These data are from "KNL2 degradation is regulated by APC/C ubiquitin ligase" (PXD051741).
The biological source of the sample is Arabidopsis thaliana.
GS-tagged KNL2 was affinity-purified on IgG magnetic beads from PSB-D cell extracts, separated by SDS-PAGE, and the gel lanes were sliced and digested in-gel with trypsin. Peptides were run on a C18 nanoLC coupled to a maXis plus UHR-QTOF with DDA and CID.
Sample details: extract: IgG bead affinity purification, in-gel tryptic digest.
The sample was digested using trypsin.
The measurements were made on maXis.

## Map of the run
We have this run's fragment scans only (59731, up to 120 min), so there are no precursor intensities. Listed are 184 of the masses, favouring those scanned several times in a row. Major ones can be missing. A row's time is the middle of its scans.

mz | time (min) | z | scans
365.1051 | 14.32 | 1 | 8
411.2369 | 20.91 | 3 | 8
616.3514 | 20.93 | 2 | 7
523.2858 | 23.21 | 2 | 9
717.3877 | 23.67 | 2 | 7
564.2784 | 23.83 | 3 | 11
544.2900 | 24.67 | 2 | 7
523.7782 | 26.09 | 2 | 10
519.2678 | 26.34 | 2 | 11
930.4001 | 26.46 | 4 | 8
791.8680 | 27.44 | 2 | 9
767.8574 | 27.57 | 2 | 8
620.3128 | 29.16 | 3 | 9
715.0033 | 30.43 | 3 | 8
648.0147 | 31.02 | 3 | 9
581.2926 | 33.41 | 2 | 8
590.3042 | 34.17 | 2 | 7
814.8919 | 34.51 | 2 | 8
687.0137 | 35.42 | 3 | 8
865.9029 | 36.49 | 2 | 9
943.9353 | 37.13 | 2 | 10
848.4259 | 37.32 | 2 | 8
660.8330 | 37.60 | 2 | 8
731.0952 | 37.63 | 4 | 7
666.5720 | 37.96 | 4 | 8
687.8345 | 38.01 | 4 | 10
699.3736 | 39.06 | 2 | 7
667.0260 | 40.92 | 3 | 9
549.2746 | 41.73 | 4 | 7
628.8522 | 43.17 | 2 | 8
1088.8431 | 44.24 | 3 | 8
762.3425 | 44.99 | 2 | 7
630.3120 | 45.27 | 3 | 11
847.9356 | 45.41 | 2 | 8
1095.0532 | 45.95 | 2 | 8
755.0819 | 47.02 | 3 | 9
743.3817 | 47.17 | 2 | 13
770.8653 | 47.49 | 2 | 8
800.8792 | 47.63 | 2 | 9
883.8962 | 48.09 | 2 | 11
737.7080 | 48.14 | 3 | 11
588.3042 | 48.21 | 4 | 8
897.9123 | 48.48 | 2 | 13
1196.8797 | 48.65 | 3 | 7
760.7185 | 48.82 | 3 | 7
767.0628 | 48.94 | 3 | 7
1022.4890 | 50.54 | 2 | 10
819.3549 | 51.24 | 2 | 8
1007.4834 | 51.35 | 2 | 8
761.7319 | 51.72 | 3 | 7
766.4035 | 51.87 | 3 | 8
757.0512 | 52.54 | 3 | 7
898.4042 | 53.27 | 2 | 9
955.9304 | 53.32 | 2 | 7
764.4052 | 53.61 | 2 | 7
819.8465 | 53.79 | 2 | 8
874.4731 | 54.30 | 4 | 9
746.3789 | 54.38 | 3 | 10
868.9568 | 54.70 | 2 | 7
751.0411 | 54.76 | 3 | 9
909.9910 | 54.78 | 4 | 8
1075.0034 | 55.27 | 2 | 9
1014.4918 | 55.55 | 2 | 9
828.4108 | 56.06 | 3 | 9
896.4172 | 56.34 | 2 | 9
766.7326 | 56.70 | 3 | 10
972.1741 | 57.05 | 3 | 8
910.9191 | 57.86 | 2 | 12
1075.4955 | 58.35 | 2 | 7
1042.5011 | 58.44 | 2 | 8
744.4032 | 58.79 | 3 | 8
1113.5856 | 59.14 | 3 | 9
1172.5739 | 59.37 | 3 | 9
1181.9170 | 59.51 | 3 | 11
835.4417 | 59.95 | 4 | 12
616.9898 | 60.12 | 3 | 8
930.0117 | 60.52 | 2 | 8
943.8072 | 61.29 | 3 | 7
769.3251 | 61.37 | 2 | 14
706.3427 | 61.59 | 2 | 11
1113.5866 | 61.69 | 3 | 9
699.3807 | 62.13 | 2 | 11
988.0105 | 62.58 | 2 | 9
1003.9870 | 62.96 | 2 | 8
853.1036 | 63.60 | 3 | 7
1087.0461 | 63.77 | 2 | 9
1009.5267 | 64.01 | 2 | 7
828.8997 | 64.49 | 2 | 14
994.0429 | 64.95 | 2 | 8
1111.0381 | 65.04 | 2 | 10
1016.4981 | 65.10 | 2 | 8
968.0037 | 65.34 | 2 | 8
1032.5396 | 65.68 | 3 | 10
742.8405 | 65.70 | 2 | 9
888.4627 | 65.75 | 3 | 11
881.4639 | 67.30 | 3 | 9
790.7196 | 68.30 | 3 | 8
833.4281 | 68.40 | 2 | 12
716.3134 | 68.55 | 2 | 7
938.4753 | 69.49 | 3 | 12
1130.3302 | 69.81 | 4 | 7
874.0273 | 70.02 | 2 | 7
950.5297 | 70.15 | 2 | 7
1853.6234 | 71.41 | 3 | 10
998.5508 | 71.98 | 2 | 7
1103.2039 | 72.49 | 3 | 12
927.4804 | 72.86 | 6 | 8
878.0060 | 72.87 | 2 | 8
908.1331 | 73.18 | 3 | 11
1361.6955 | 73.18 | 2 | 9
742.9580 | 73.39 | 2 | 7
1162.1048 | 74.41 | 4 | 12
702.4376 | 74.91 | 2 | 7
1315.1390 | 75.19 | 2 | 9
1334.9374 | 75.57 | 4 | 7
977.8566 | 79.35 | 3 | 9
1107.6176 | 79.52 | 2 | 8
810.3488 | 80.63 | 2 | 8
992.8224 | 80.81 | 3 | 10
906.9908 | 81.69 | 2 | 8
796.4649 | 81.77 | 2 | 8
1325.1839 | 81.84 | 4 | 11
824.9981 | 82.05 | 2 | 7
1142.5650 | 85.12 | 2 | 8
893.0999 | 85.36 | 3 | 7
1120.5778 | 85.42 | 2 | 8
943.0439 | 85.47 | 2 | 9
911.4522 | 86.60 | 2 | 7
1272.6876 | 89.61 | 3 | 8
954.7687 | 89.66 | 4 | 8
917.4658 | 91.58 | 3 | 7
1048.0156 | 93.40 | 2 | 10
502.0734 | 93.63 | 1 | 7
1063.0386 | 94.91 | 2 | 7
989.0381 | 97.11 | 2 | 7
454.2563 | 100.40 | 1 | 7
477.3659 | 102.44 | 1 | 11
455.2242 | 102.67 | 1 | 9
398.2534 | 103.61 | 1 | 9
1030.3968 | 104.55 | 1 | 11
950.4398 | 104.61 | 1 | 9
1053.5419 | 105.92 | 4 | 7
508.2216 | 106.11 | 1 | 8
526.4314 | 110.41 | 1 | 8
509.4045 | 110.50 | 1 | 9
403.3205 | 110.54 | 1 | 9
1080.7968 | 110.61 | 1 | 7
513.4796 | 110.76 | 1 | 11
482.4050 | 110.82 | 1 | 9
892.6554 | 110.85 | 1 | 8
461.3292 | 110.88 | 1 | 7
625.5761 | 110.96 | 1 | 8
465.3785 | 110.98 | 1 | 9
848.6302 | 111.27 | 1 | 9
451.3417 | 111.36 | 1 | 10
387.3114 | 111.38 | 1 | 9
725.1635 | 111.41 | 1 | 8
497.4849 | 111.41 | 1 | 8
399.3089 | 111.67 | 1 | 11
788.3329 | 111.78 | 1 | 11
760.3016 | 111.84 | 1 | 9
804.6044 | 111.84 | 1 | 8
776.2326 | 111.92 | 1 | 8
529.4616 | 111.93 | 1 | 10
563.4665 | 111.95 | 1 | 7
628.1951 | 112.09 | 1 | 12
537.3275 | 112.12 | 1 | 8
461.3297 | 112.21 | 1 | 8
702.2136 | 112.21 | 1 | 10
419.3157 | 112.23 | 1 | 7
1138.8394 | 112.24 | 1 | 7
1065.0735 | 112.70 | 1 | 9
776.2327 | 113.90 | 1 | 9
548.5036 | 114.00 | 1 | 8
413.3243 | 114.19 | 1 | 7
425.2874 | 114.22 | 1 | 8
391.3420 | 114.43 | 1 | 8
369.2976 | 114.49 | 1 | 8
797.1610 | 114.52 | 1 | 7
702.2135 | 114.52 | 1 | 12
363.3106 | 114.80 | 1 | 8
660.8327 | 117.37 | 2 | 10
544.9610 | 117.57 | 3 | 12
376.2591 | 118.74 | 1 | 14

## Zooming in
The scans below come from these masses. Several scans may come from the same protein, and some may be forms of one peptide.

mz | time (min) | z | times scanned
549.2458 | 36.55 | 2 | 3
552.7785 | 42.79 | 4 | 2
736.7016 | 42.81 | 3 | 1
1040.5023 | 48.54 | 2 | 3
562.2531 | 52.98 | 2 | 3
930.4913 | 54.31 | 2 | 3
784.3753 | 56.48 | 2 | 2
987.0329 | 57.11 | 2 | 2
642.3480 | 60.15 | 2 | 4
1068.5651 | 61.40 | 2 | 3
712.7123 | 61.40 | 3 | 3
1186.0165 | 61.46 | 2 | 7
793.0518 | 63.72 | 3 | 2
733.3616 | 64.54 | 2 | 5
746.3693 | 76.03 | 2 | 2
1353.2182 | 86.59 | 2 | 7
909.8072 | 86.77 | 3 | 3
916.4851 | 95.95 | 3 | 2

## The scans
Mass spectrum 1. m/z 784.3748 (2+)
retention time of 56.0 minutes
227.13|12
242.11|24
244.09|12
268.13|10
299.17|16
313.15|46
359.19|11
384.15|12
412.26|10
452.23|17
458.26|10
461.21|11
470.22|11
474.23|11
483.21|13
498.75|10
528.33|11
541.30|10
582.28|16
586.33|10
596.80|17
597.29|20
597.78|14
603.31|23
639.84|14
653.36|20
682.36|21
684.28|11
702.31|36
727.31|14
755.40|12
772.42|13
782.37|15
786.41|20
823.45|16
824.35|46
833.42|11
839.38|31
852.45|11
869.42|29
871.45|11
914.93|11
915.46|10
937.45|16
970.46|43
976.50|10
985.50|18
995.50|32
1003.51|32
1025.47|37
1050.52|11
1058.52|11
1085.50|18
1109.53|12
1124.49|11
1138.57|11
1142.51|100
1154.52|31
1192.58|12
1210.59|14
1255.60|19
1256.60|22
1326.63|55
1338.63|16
Peptide matches:
  (+42.01)-AQALGDTSSLEFMR (prob. 85%)
  something unlisted (prob. 15%)
Fragment assignments:
mz,ion
869.42,y7+
970.46,y8+
1085.50,y9+
1142.51,y10+
1255.60,y11+
1326.63,y12+
242.11,b2+
313.15,b3+
1124.49,y10-H2O+
1256.60,y11+ iso1

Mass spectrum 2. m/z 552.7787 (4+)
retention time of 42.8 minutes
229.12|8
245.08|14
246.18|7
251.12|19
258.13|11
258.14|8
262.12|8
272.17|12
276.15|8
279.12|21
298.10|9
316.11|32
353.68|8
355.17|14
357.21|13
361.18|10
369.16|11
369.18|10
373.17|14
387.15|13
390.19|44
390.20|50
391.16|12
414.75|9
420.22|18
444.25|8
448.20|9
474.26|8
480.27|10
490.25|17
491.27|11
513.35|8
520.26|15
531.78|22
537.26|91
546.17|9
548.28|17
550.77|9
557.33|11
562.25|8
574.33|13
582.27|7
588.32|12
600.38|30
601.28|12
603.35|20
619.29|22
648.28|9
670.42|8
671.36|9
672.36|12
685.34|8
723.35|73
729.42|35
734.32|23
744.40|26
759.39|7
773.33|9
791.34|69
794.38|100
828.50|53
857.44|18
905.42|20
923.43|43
Peptide matches:
  KFVDISKEDLELGDEDEVK (prob. 99%)
Fragment assignments:
mz,ion
246.18,y2+
490.25,y4+
619.29,y5+
734.32,y6+
791.34,y7+
603.35,b5+
474.26,b8++
531.78,b9++
588.32,b10++
357.21,y3-H2O+
601.28,y5-H2O+
773.33,y7-H2O+
794.38,y14-H2O++
672.36,b6-H2O+
548.28,precursor-H2O++++
373.17,int(KED)

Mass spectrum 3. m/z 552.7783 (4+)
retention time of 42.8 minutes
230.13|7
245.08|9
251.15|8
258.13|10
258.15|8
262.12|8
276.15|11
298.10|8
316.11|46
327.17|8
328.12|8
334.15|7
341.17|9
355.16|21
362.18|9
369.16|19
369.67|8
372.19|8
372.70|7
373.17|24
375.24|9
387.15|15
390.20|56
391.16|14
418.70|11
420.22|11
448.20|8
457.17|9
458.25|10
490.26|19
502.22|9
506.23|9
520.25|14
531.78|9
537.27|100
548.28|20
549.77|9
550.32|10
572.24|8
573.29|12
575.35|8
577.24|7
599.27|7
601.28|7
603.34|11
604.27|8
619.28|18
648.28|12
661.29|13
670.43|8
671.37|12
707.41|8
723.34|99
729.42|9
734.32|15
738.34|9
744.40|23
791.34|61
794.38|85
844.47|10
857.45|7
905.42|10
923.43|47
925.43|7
The same precursor as scan 2 and at about the same time. The peaks in common include that scan's b5+, b9++, y5+, y6+ and y7+.
Peptide matches:
  KFVDISKEDLELGDEDEVK (prob. 90%)
Fragment assignments:
mz,ion
619.28,y5+
734.32,y6+
791.34,y7+
375.24,b3+
490.26,b4+
603.34,b5+
531.78,b9++
601.28,y5-H2O+
794.38,y14-H2O++
575.35,a5+
548.28,precursor-H2O++++
373.17,int(KED)
458.25,int(ISKE)

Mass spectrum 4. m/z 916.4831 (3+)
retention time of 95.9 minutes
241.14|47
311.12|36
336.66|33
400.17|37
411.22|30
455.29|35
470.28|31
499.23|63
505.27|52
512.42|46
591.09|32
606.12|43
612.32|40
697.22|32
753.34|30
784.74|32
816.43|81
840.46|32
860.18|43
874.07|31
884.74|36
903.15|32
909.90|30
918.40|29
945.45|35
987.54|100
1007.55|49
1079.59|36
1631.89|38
Peptide matches:
  (+42.01)-DIEVLYLVEPIDEVAIQNLQTYK (prob. 35%)
  something unlisted (prob. 65%)
Fragment assignments:
mz,ion
411.22,y3+
1007.55,y8+
1631.89,y14+
816.43,y14++
400.17,b3+
499.23,b4+
612.32,b5+
987.54,b8+
455.29,int(IEVL)

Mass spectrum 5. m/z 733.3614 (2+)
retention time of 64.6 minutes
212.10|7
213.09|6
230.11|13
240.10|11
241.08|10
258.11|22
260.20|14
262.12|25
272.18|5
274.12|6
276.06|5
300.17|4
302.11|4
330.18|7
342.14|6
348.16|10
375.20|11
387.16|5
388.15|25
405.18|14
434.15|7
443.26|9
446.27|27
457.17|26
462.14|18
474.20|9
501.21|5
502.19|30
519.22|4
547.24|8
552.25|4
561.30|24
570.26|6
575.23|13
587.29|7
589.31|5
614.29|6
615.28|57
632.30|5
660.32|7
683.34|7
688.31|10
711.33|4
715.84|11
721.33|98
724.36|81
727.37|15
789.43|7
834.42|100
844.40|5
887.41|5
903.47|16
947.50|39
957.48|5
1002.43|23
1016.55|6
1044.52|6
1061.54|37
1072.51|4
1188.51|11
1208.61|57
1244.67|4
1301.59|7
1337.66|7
Peptide matches:
  QEFNLLC(+57.02)DWIK (prob. 99%)
Fragment assignments:
mz,ion
260.20,y2+
446.27,y3+
561.30,y4+
721.33,y5+
834.42,y6+
947.50,y7+
1061.54,y8+
1208.61,y9+
1337.66,y10+
258.11,b2+
405.18,b3+
519.22,b4+
632.30,b5+
1044.52,y8-NH3+
240.10,b2-H2O+
241.08,b2-NH3+
387.16,b3-H2O+
388.15,b3-NH3+
501.21,b4-H2O+
502.19,b4-NH3+
614.29,b5-H2O+
615.28,b5-NH3+
727.37,b6-H2O+
887.41,b7-H2O+
1002.43,b8-H2O+
1188.51,b9-H2O+
1301.59,b10-H2O+
230.11,a2+
724.36,precursor-H2O++
262.12,int(FN)
272.18,int(WI-CO)
274.12,int(LC(+57.02))
276.06,int(C(+57.02)D)
300.17,int(WI)
302.11,int(DW)
375.20,int(FNL)
462.14,int(C(+57.02)DW)
575.23,int(LC(+57.02)DW)
Likely interfering peptide: AFEVLNSLEVWR/2 at m/z 731.89, with b3+ 348.16, y4+ 589.31, y6+ 789.43, y7+ 903.47, y8+ 1016.55

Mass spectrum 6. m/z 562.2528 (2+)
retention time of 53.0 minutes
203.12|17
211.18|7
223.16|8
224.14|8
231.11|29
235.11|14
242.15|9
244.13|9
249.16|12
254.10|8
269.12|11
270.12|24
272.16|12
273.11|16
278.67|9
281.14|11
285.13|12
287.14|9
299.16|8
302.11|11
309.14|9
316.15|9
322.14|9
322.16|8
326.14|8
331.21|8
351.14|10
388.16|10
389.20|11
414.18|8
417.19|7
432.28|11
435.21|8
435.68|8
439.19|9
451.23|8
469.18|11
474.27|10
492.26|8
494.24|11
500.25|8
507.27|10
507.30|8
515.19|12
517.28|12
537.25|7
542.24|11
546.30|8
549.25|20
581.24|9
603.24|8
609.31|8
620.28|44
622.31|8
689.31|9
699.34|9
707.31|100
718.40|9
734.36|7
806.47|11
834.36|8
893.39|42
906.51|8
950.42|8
Peptide matches:
  (+26.02)-FGWSANMER (prob. 85%)
  something unlisted (prob. 15%)
Fragment assignments:
mz,ion
435.21,y3+
549.25,y4+
620.28,y5+
707.31,y6+
893.39,y7+
950.42,y8+
231.11,b2+
417.19,b3+
689.31,b6+
287.14,y2-NH3+
203.12,a2+
389.20,a3+

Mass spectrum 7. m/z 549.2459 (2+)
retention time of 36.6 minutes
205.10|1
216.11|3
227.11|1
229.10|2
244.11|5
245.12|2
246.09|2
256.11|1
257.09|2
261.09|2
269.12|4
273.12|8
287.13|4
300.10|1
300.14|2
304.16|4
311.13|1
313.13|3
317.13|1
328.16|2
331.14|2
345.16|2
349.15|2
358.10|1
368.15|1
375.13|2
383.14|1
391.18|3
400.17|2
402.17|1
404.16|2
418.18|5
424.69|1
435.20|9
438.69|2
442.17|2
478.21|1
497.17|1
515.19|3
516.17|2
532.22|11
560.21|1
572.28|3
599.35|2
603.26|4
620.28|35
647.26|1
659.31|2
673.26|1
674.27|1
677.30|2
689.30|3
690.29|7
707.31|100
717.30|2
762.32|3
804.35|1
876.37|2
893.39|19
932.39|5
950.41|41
Relative to scan 6, the neutral mass is about 26.01 Da lighter. The peaks in common include scan 6's y3+, y5+, y6+, y7+ and y8+. Moved by the same mass: that scan's b2+ to 205.10, b3+ to 391.18.
Peptide matches:
  FGWSANMER (prob. 99%)
Fragment assignments:
mz,ion
304.16,y2+
435.20,y3+
620.28,y5+
707.31,y6+
893.39,y7+
950.41,y8+
205.10,b2+
391.18,b3+
478.21,b4+
287.13,y2-NH3+
418.18,y3-NH3+
532.22,y4-NH3+
603.26,y5-NH3+
689.30,y6-H2O+
690.29,y6-NH3+
345.16,y6-H2O++
876.37,y7-NH3+
438.69,y7-NH3++
216.11,int(GW-CO)
244.11,int(GW)
261.09,int(ME)
273.12,int(SAN)
317.13,int(ANM)
331.14,int(GWS)
375.13,int(NME)
404.16,int(SANM)

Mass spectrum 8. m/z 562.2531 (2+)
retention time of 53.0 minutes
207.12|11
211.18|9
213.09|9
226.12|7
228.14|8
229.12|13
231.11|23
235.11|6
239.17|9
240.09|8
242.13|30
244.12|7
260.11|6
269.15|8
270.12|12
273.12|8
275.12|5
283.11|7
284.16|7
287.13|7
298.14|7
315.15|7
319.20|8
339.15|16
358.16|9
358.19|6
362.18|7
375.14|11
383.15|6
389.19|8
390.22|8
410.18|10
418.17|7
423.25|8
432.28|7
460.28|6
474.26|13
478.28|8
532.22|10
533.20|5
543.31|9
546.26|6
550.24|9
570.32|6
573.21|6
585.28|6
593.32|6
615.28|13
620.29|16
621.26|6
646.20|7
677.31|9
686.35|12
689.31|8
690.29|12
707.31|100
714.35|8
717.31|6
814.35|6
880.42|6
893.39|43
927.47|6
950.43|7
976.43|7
The same precursor as scan 6 and at about the same time. Recurring here: that scan's b2+, b6+, y5+, y6+, y7+ and y8+.
Peptide matches:
  (+26.02)-FGWSANMER (prob. 85%)
  something unlisted (prob. 15%)
Fragment assignments:
mz,ion
275.12,y4++
620.29,y5+
707.31,y6+
893.39,y7+
950.43,y8+
231.11,b2+
689.31,b6+
287.13,y2-NH3+
418.17,y3-NH3+
532.22,y4-NH3+
690.29,y6-NH3+
273.12,int(SAN)
375.14,int(NME)

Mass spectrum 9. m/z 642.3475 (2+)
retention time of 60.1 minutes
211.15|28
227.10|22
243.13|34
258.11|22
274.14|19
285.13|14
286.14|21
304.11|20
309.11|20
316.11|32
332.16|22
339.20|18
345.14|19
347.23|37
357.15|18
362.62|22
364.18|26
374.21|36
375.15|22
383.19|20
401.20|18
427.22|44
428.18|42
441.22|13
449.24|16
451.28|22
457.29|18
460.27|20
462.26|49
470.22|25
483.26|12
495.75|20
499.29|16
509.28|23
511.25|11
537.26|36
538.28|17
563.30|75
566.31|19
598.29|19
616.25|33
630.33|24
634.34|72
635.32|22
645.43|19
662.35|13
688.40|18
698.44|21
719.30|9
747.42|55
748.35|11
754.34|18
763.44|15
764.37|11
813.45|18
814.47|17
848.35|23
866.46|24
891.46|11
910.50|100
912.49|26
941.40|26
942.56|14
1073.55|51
Peptide matches:
  (+26.02)-AIYYLATDSLK (prob. 90%)
Fragment assignments:
mz,ion
347.23,y3+
462.26,y4+
563.30,y5+
634.34,y6+
747.42,y7+
910.50,y8+
1073.55,y9+
211.15,b2+
374.21,b3+
537.26,b4+
304.11,int(TDS)
375.15,int(ATDS)
401.20,int(LATD)

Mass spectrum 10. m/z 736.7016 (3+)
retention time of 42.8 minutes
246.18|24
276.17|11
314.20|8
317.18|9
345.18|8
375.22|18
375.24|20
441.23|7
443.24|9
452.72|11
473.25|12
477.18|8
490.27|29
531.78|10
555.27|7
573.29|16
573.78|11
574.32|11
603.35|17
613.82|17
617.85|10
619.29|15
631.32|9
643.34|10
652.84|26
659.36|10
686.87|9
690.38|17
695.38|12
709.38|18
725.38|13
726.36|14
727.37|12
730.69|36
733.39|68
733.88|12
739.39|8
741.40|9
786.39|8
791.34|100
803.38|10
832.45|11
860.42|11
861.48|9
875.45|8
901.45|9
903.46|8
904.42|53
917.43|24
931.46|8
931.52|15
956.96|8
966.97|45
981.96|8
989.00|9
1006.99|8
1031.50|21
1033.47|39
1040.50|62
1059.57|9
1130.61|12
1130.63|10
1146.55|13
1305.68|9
The same neutral mass as scan 3, in a different charge state and at about the same time. Shared peaks include that scan's b3+, b4+, b5+, b9++, y5+ and y7+.
Peptide matches:
  KFVDISKEDLELGDEDEVK (prob. 99%)
Fragment assignments:
mz,ion
246.18,y2+
375.22,y3+
619.29,y5+
791.34,y7+
904.42,y8+
452.72,y8++
1033.47,y9+
1146.55,y10+
573.78,y10++
803.38,y14++
966.97,y17++
1040.50,y18++
276.17,b2+
375.24,b3+
490.27,b4+
603.35,b5+
690.38,b6+
531.78,b9++
652.84,b11++
709.38,b12++
917.43,b16++
981.96,b17++
1031.50,b18++
730.69,precursor-H2O+++
345.18,int(SKE)

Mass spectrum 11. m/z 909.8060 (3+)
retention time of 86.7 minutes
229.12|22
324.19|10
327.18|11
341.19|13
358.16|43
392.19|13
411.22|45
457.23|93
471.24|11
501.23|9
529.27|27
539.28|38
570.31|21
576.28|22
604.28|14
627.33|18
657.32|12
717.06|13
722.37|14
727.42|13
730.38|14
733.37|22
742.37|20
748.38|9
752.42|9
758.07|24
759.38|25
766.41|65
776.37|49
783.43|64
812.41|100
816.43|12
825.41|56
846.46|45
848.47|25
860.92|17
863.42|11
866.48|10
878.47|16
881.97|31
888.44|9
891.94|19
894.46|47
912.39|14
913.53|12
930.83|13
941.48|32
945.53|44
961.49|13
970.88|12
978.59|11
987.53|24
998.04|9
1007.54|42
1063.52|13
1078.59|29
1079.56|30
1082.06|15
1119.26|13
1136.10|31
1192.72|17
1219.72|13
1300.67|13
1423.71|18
Peptide matches:
  DIEVLYLVEPIDEVAIQNLQTYK and a sodium ion in place of a proton (+21.982 Da), position not fixed by the fragments (prob. 90%)
Fragment assignments:
mz,ion
411.22,y3+
539.28,y4+
766.41,y6+
894.46,y7+
1007.54,y8+
1078.59,y9+
891.94,y15++
941.48,y16++
998.04,y17++
1079.56,y18++
1136.10,y19++
229.12,b2+
358.16,b3+
457.23,b4+
570.31,b5+
733.37,b6+
846.46,b7+
945.53,b8+

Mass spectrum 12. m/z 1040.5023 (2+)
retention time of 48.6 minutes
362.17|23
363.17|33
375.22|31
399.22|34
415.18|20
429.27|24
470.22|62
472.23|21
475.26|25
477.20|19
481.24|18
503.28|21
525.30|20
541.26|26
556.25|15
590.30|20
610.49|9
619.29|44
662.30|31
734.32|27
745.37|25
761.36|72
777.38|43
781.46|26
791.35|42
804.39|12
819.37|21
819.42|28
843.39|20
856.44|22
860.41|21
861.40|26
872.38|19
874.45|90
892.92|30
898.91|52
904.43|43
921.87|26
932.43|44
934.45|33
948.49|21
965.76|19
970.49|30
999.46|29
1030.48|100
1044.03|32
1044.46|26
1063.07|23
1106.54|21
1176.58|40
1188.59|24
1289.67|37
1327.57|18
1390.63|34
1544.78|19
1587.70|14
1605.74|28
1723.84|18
Against scan 10, this peptide measures about 128.09 Da lighter. Recurring here: that scan's y3+, y5+, y7+ and y8+. Moved by the same mass: scan 10's b4+ to 362.17 (b3+ here), b5+ to 475.26 (b4+ here).
Peptide matches:
  FVDISKEDLELGDEDEVK (prob. 99%)
Fragment assignments:
mz,ion
375.22,y3+
619.29,y5+
734.32,y6+
791.35,y7+
904.43,y8+
1390.63,y12+
1605.74,y14+
362.17,b3+
475.26,b4+
819.42,b7+
934.45,b8+
1176.58,b10+
1289.67,b11+
415.18,int(ELGD)

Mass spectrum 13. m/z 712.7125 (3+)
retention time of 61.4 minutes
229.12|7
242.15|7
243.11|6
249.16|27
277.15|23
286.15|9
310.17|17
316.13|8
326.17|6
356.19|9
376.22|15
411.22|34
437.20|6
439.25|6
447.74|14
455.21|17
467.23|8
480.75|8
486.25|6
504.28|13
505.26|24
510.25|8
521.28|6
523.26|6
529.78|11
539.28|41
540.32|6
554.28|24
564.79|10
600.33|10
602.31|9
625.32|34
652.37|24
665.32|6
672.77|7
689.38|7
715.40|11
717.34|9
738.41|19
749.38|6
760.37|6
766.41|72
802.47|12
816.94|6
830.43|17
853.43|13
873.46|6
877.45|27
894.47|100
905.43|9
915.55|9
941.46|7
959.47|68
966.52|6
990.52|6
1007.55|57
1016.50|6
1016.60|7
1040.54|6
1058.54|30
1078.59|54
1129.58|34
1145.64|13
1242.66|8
Against scan 11, this peptide measures about 591.28 Da lighter. Shared peaks include that scan's y3+, y4+, y6+, y7+, y8+ and y9+.
Peptide matches:
  YLVEPIDEVAIQNLQTYK (prob. 99%)
Fragment assignments:
mz,ion
310.17,y2+
411.22,y3+
539.28,y4+
652.37,y5+
766.41,y6+
894.47,y7+
1007.55,y8+
504.28,y8++
1078.59,y9+
277.15,b2+
376.22,b3+
505.26,b4+
602.31,b5+
715.40,b6+
830.43,b7+
959.47,b8+
1058.54,b9+
1129.58,b10+
1242.66,b11+
521.28,y4-H2O+
749.38,y6-NH3+
877.45,y7-NH3+
990.52,y8-NH3+
941.46,b8-H2O+
1040.54,b9-H2O+
249.16,a2+
229.12,int(VE)
242.15,int(IQ)
243.11,int(QN)
326.17,int(VEP)
356.19,int(IQN)
455.21,int(EPID)
554.28,int(PIDEV)
625.32,int(PIDEVA)

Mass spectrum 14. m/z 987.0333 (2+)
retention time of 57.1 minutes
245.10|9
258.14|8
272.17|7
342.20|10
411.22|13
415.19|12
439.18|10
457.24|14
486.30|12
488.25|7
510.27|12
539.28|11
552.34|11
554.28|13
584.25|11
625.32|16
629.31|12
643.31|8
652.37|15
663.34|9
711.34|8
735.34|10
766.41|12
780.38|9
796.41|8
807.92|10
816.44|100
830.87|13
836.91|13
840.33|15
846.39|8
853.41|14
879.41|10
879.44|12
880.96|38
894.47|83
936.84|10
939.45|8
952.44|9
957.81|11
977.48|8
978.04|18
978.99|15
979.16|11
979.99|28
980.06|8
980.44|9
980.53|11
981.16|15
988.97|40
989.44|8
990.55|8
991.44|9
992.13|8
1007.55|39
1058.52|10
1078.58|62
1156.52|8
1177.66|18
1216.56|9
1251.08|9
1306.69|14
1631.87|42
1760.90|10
Against scan 13, the neutral mass is about 163.06 Da lighter. Shared peaks include that scan's y3+, y4+, y5+, y6+, y7+, y8+ and y9+. Shifted by that mass: that scan's b4+ to 342.20 (b3+ here), b6+ to 552.34 (b5+ here), b8+ to 796.41 (b7+ here).
Peptide matches:
  LVEPIDEVAIQNLQTYK (prob. 99%)
Fragment assignments:
mz,ion
411.22,y3+
539.28,y4+
652.37,y5+
766.41,y6+
894.47,y7+
1007.55,y8+
1078.58,y9+
1177.66,y10+
1306.69,y11+
1631.87,y14+
816.44,y14++
1760.90,y15+
880.96,y15++
342.20,b3+
552.34,b5+
796.41,b7+
807.92,y14-NH3++
978.04,precursor-H2O++
415.19,int(DEVA)
457.24,int(NLQT)
554.28,int(PIDEV)
625.32,int(PIDEVA)

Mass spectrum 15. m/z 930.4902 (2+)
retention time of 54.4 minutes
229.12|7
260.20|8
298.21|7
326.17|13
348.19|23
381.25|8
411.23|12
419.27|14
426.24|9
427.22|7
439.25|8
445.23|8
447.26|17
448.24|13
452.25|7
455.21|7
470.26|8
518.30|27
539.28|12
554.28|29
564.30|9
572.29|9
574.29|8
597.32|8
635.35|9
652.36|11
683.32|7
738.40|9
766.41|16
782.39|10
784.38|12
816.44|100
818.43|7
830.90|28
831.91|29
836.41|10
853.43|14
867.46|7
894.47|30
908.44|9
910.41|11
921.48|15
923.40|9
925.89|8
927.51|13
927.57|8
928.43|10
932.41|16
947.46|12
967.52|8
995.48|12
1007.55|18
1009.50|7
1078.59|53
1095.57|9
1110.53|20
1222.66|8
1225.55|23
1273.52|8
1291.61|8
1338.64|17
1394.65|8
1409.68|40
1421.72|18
Against scan 14, this peptide measures about 113.09 Da lighter. Shared peaks include that scan's y3+, y4+, y5+, y6+, y7+, y8+, y9+ and y14++. Shifted by that mass: scan 14's b5+ to 439.25 (b4+ here), b7+ to 683.32 (b6+ here).
Peptide matches:
  VEPIDEVAIQNLQTYK (prob. 99%)
Fragment assignments:
mz,ion
411.23,y3+
539.28,y4+
652.36,y5+
766.41,y6+
894.47,y7+
1007.55,y8+
1078.59,y9+
1421.72,y12+
816.44,y14++
326.17,b3+
439.25,b4+
554.28,b5+
683.32,b6+
782.39,b7+
853.43,b8+
921.48,precursor-H2O++
455.21,int(EPID)

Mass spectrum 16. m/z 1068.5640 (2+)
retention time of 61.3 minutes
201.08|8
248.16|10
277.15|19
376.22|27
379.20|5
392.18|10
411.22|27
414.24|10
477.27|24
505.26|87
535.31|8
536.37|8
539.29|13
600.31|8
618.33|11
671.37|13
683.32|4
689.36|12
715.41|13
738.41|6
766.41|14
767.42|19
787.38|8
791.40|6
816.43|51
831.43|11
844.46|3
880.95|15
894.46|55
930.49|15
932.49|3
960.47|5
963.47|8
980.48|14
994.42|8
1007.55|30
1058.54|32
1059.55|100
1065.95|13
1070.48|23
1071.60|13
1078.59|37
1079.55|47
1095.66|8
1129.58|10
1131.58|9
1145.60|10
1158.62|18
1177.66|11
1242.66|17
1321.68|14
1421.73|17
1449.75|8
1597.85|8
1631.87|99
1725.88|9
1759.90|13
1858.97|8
Same neutral mass as scan 13, in a different charge state and at about the same time. Shared peaks include that scan's b10+, b11+, y3+, y4+, y6+, y7+, y8+ and y9+.
Peptide matches:
  YLVEPIDEVAIQNLQTYK (prob. 99%)
Fragment assignments:
mz,ion
411.22,y3+
539.29,y4+
766.41,y6+
894.46,y7+
1007.55,y8+
1078.59,y9+
1177.66,y10+
1421.73,y12+
1631.87,y14+
816.43,y14++
880.95,y15++
930.49,y16++
277.15,b2+
376.22,b3+
505.26,b4+
715.41,b6+
1058.54,b9+
1129.58,b10+
1242.66,b11+
1597.85,b14+
477.27,a4+
1059.55,precursor-H2O++

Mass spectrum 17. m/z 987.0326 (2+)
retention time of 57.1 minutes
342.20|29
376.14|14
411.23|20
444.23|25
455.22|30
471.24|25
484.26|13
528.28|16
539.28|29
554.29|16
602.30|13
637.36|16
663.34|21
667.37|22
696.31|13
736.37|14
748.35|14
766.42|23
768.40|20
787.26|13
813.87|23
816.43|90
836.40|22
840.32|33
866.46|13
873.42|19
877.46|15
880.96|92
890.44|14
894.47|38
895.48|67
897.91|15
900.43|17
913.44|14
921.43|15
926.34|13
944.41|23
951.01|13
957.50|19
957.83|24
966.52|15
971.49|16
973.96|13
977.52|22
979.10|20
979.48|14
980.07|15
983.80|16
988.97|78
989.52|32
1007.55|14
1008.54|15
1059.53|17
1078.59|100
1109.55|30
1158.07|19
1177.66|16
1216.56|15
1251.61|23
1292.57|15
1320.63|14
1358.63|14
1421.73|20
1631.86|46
Same precursor as scan 14 and at about the same time. Shared peaks include scan 14's y6+, y7+, y8+, y9+, y10+, y14+, y14++ and y15++.
Peptide matches:
  LVEPIDEVAIQNLQTYK (prob. 99%)
Fragment assignments:
mz,ion
411.23,y3+
539.28,y4+
766.42,y6+
894.47,y7+
1007.55,y8+
1078.59,y9+
1177.66,y10+
1421.73,y12+
1631.86,y14+
816.43,y14++
880.96,y15++
342.20,b3+
667.37,b6+
895.48,b8+
966.52,b9+
877.46,b8-H2O+
455.22,int(EPID)

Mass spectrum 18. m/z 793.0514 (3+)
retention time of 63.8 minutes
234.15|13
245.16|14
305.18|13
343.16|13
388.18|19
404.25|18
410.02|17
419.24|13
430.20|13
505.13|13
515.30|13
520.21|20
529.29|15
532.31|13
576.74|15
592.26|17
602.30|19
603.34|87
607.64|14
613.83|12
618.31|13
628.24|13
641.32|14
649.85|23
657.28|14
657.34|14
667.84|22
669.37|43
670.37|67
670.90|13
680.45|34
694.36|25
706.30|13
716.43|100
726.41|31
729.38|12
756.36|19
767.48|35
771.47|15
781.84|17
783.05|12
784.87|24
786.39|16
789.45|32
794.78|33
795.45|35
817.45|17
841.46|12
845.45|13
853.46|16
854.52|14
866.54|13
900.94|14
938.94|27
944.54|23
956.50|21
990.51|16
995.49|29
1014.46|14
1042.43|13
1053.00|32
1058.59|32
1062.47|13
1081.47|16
Peptide matches:
  (+26.02)-FVDISKEDLELGDEDEVKDR (prob. 35%)
  something unlisted (prob. 65%)
Fragment assignments:
mz,ion
1062.47,y9+
938.94,y16++
995.49,y17++
1053.00,y18++
845.45,b7+
817.45,a7+

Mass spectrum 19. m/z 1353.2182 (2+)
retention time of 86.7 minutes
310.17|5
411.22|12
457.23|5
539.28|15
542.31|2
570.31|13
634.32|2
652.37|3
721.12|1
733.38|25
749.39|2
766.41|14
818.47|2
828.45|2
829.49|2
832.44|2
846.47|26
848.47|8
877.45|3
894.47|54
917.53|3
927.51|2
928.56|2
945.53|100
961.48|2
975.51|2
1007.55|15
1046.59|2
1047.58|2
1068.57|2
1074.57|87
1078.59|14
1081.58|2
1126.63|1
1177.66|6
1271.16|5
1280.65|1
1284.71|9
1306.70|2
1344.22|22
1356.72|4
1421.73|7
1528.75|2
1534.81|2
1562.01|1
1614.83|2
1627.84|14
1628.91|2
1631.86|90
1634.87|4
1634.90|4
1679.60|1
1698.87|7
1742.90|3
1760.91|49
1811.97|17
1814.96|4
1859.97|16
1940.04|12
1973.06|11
Compared with scan 11, the neutral mass is about 21.97 Da lighter. Recurring here: scan 11's b7+, b8+, y3+, y4+, y6+, y7+, y8+ and y9+. Shifted by that mass, divided by the ion's charge: that scan's y18++ to 1068.57.
Peptide matches:
  DIEVLYLVEPIDEVAIQNLQTYK (prob. 99%)
Fragment assignments:
mz,ion
310.17,y2+
411.22,y3+
539.28,y4+
652.37,y5+
766.41,y6+
894.47,y7+
1007.55,y8+
1078.59,y9+
1177.66,y10+
1306.70,y11+
1421.73,y12+
1534.81,y13+
1631.86,y14+
1760.91,y15+
1859.97,y16+
1973.06,y17+
1068.57,y18++
457.23,b4+
570.31,b5+
733.38,b6+
846.47,b7+
945.53,b8+
1074.57,b9+
1284.71,b11+
1627.84,b14+
1698.87,b15+
1811.97,b16+
1940.04,b17+
877.45,y7-NH3+
1614.83,y14-NH3+
1742.90,y15-H2O+
828.45,b7-H2O+
927.51,b8-H2O+
542.31,a5+
818.47,a7+
917.53,a8+
1344.22,precursor-H2O++

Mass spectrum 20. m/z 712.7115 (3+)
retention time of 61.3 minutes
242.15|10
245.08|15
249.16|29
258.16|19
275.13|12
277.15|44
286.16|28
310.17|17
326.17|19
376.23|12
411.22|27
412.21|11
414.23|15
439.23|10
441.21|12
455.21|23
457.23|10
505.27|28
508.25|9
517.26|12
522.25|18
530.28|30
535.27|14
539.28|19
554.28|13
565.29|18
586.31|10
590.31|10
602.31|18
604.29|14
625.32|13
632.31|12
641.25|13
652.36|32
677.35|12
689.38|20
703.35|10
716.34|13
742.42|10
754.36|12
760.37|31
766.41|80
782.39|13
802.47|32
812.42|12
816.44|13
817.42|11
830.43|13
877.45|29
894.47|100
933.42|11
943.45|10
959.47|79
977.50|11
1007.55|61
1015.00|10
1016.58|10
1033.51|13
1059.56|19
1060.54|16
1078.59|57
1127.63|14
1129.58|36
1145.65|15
The same neutral mass as scan 16, at another charge and at about the same time. Recurring here: scan 16's b10+, y3+, y4+, y6+, y7+, y8+, y9+ and y14++.
Peptide matches:
  YLVEPIDEVAIQNLQTYK (prob. 99%)
Fragment assignments:
mz,ion
310.17,y2+
411.22,y3+
539.28,y4+
652.36,y5+
766.41,y6+
894.47,y7+
1007.55,y8+
1078.59,y9+
816.44,y14++
277.15,b2+
376.23,b3+
505.27,b4+
602.31,b5+
830.43,b7+
959.47,b8+
1129.58,b10+
522.25,y4-NH3+
877.45,y7-NH3+
439.23,y7-NH3++
812.42,b7-H2O+
249.16,a2+
242.15,int(IQ)
245.08,int(DE)
326.17,int(VEP)
457.23,int(IDEV)
554.28,int(PIDEV)
625.32,int(PIDEVA)

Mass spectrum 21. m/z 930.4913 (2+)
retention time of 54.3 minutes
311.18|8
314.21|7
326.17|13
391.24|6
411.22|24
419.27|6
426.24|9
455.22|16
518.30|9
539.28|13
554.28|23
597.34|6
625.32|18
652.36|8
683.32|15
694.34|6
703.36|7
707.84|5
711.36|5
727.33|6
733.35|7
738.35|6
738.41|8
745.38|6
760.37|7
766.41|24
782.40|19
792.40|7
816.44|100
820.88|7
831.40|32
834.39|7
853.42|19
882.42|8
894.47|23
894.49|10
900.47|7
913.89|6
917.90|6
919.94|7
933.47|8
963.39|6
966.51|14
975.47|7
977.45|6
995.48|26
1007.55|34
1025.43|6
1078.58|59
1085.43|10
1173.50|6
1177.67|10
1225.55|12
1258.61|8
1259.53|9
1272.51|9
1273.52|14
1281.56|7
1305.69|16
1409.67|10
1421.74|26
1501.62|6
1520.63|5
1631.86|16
Same precursor as scan 15 and at about the same time. The peaks in common include that scan's y4+, y5+, y6+, y7+, y8+, y9+, y12+ and y14++.
Peptide matches:
  VEPIDEVAIQNLQTYK (prob. 99%)
Fragment assignments:
mz,ion
411.22,y3+
539.28,y4+
652.36,y5+
766.41,y6+
894.47,y7+
1007.55,y8+
1078.58,y9+
1177.67,y10+
1421.74,y12+
711.36,y12++
1631.86,y14+
816.44,y14++
326.17,b3+
554.28,b5+
683.32,b6+
782.40,b7+
853.42,b8+
966.51,b9+
455.22,int(EPID)
625.32,int(PIDEVA)

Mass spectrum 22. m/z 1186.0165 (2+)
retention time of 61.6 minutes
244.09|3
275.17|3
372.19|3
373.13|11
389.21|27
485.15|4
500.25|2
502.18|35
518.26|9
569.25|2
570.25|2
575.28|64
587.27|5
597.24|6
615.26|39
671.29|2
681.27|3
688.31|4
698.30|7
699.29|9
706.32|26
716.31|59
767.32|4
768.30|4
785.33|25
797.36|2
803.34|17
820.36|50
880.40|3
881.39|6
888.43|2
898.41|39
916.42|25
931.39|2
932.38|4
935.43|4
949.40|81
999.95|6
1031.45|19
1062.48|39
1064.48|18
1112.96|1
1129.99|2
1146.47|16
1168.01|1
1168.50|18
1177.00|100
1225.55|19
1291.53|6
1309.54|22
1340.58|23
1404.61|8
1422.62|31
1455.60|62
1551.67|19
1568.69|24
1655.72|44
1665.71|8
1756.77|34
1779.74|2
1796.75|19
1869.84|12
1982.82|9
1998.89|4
Peptide matches:
  NEEELTSLDDYIENMGENQK (prob. 99%)
Fragment assignments:
mz,ion
275.17,y2+
389.21,y3+
518.26,y4+
575.28,y5+
706.32,y6+
820.36,y7+
949.40,y8+
1062.48,y9+
1225.55,y10+
1340.58,y11+
1455.60,y12+
1568.69,y13+
1655.72,y14+
1756.77,y15+
1869.84,y16+
935.43,y16++
1998.89,y17+
999.95,y17++
1064.48,y18++
244.09,b2+
373.13,b3+
502.18,b4+
615.26,b5+
716.31,b6+
803.34,b7+
916.42,b8+
1031.45,b9+
1146.47,b10+
1309.54,b11+
1422.62,b12+
1551.67,b13+
1665.71,b14+
1796.75,b15+
1982.82,b17+
372.19,y3-NH3+
500.25,y4-H2O+
688.31,y6-H2O+
931.39,y8-H2O+
932.38,y8-NH3+
485.15,b4-NH3+
698.30,b6-H2O+
785.33,b7-H2O+
898.41,b8-H2O+
1291.53,b11-H2O+
1404.61,b12-H2O+
1779.74,b15-NH3+
587.27,a5+
888.43,a8+
1177.00,precursor-H2O++

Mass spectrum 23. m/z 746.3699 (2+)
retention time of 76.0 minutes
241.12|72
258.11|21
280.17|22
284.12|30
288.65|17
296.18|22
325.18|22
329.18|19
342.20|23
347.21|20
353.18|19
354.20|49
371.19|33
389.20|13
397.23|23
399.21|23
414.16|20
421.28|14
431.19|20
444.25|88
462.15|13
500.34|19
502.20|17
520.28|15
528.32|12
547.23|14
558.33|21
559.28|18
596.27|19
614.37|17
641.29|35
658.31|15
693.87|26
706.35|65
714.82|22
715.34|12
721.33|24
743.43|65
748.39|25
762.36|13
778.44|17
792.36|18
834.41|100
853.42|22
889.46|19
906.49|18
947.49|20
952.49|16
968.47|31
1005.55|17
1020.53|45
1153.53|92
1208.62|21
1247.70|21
Against scan 5, the neutral mass is about 26.02 Da heavier. The peaks in common include that scan's y5+, y6+, y7+ and y9+. Moved by the same mass: scan 5's b2+ to 284.12, b3+ to 431.19, b5+ to 658.31.
Peptide matches:
  (+26.02)-QEFNLLC(+57.02)DWIK (prob. 85%)
  something unlisted (prob. 15%)
Fragment assignments:
mz,ion
721.33,y5+
834.41,y6+
947.49,y7+
1208.62,y9+
284.12,b2+
431.19,b3+
658.31,b5+
414.16,b3-NH3+
641.29,b5-NH3+

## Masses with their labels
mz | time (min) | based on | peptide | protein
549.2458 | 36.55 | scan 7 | FGWSANMER | HSP90-5 (or a close relative)
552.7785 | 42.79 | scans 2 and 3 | KFVDISKEDLELGDEDEVK | HSP90-5
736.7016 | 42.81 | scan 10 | KFVDISKEDLELGDEDEVK | HSP90-5
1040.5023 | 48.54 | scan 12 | FVDISKEDLELGDEDEVK | HSP90-5
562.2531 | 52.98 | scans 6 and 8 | (+26.02)-FGWSANMER | HSP90-5 (or a close relative)
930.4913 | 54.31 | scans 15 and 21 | VEPIDEVAIQNLQTYK | HSP90-5
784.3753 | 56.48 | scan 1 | (+42.01)-AQALGDTSSLEFMR | HSP90-5
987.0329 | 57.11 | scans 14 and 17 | LVEPIDEVAIQNLQTYK | HSP90-5
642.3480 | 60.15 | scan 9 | (+26.02)-AIYYLATDSLK | HSP90-5
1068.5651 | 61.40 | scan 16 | YLVEPIDEVAIQNLQTYK | HSP90-5
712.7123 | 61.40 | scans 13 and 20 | YLVEPIDEVAIQNLQTYK | HSP90-5
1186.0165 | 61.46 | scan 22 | NEEELTSLDDYIENMGENQK | HSP90-5
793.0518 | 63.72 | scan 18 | (+26.02)-FVDISKEDLELGDEDEVKDR (only a guess) | HSP90-5, if the peptide is right
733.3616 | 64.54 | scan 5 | QEFNLLC(+57.02)DWIK | HSP90-5
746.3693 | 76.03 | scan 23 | (+26.02)-QEFNLLC(+57.02)DWIK | HSP90-5
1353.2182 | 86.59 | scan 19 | DIEVLYLVEPIDEVAIQNLQTYK | HSP90-5
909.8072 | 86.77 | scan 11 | DIEVLYLVEPIDEVAIQNLQTYK with a sodium ion in place of a proton (+21.982 Da) (unlocalised) | HSP90-5
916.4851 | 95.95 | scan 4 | (+42.01)-DIEVLYLVEPIDEVAIQNLQTYK (only a guess) | HSP90-5, if the peptide is right

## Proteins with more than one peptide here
- Scans 1, 2, 3, 5, 6, 7, 8, 9, 10, 11, 12, 13, 14, 15, 16, 17, 19, 20, 21, 22 and 23: 11 peptides of Heat shock protein 90-5, chloroplastic (HSP90-5, Q9SIF2). These scans cover residues 513-543, 558-580, 583-601, 607-617, 645-653 and 657-670 of its 780 residues. 1 of the peptides could also come from a close relative. Scans 4 and 18 may belong here too.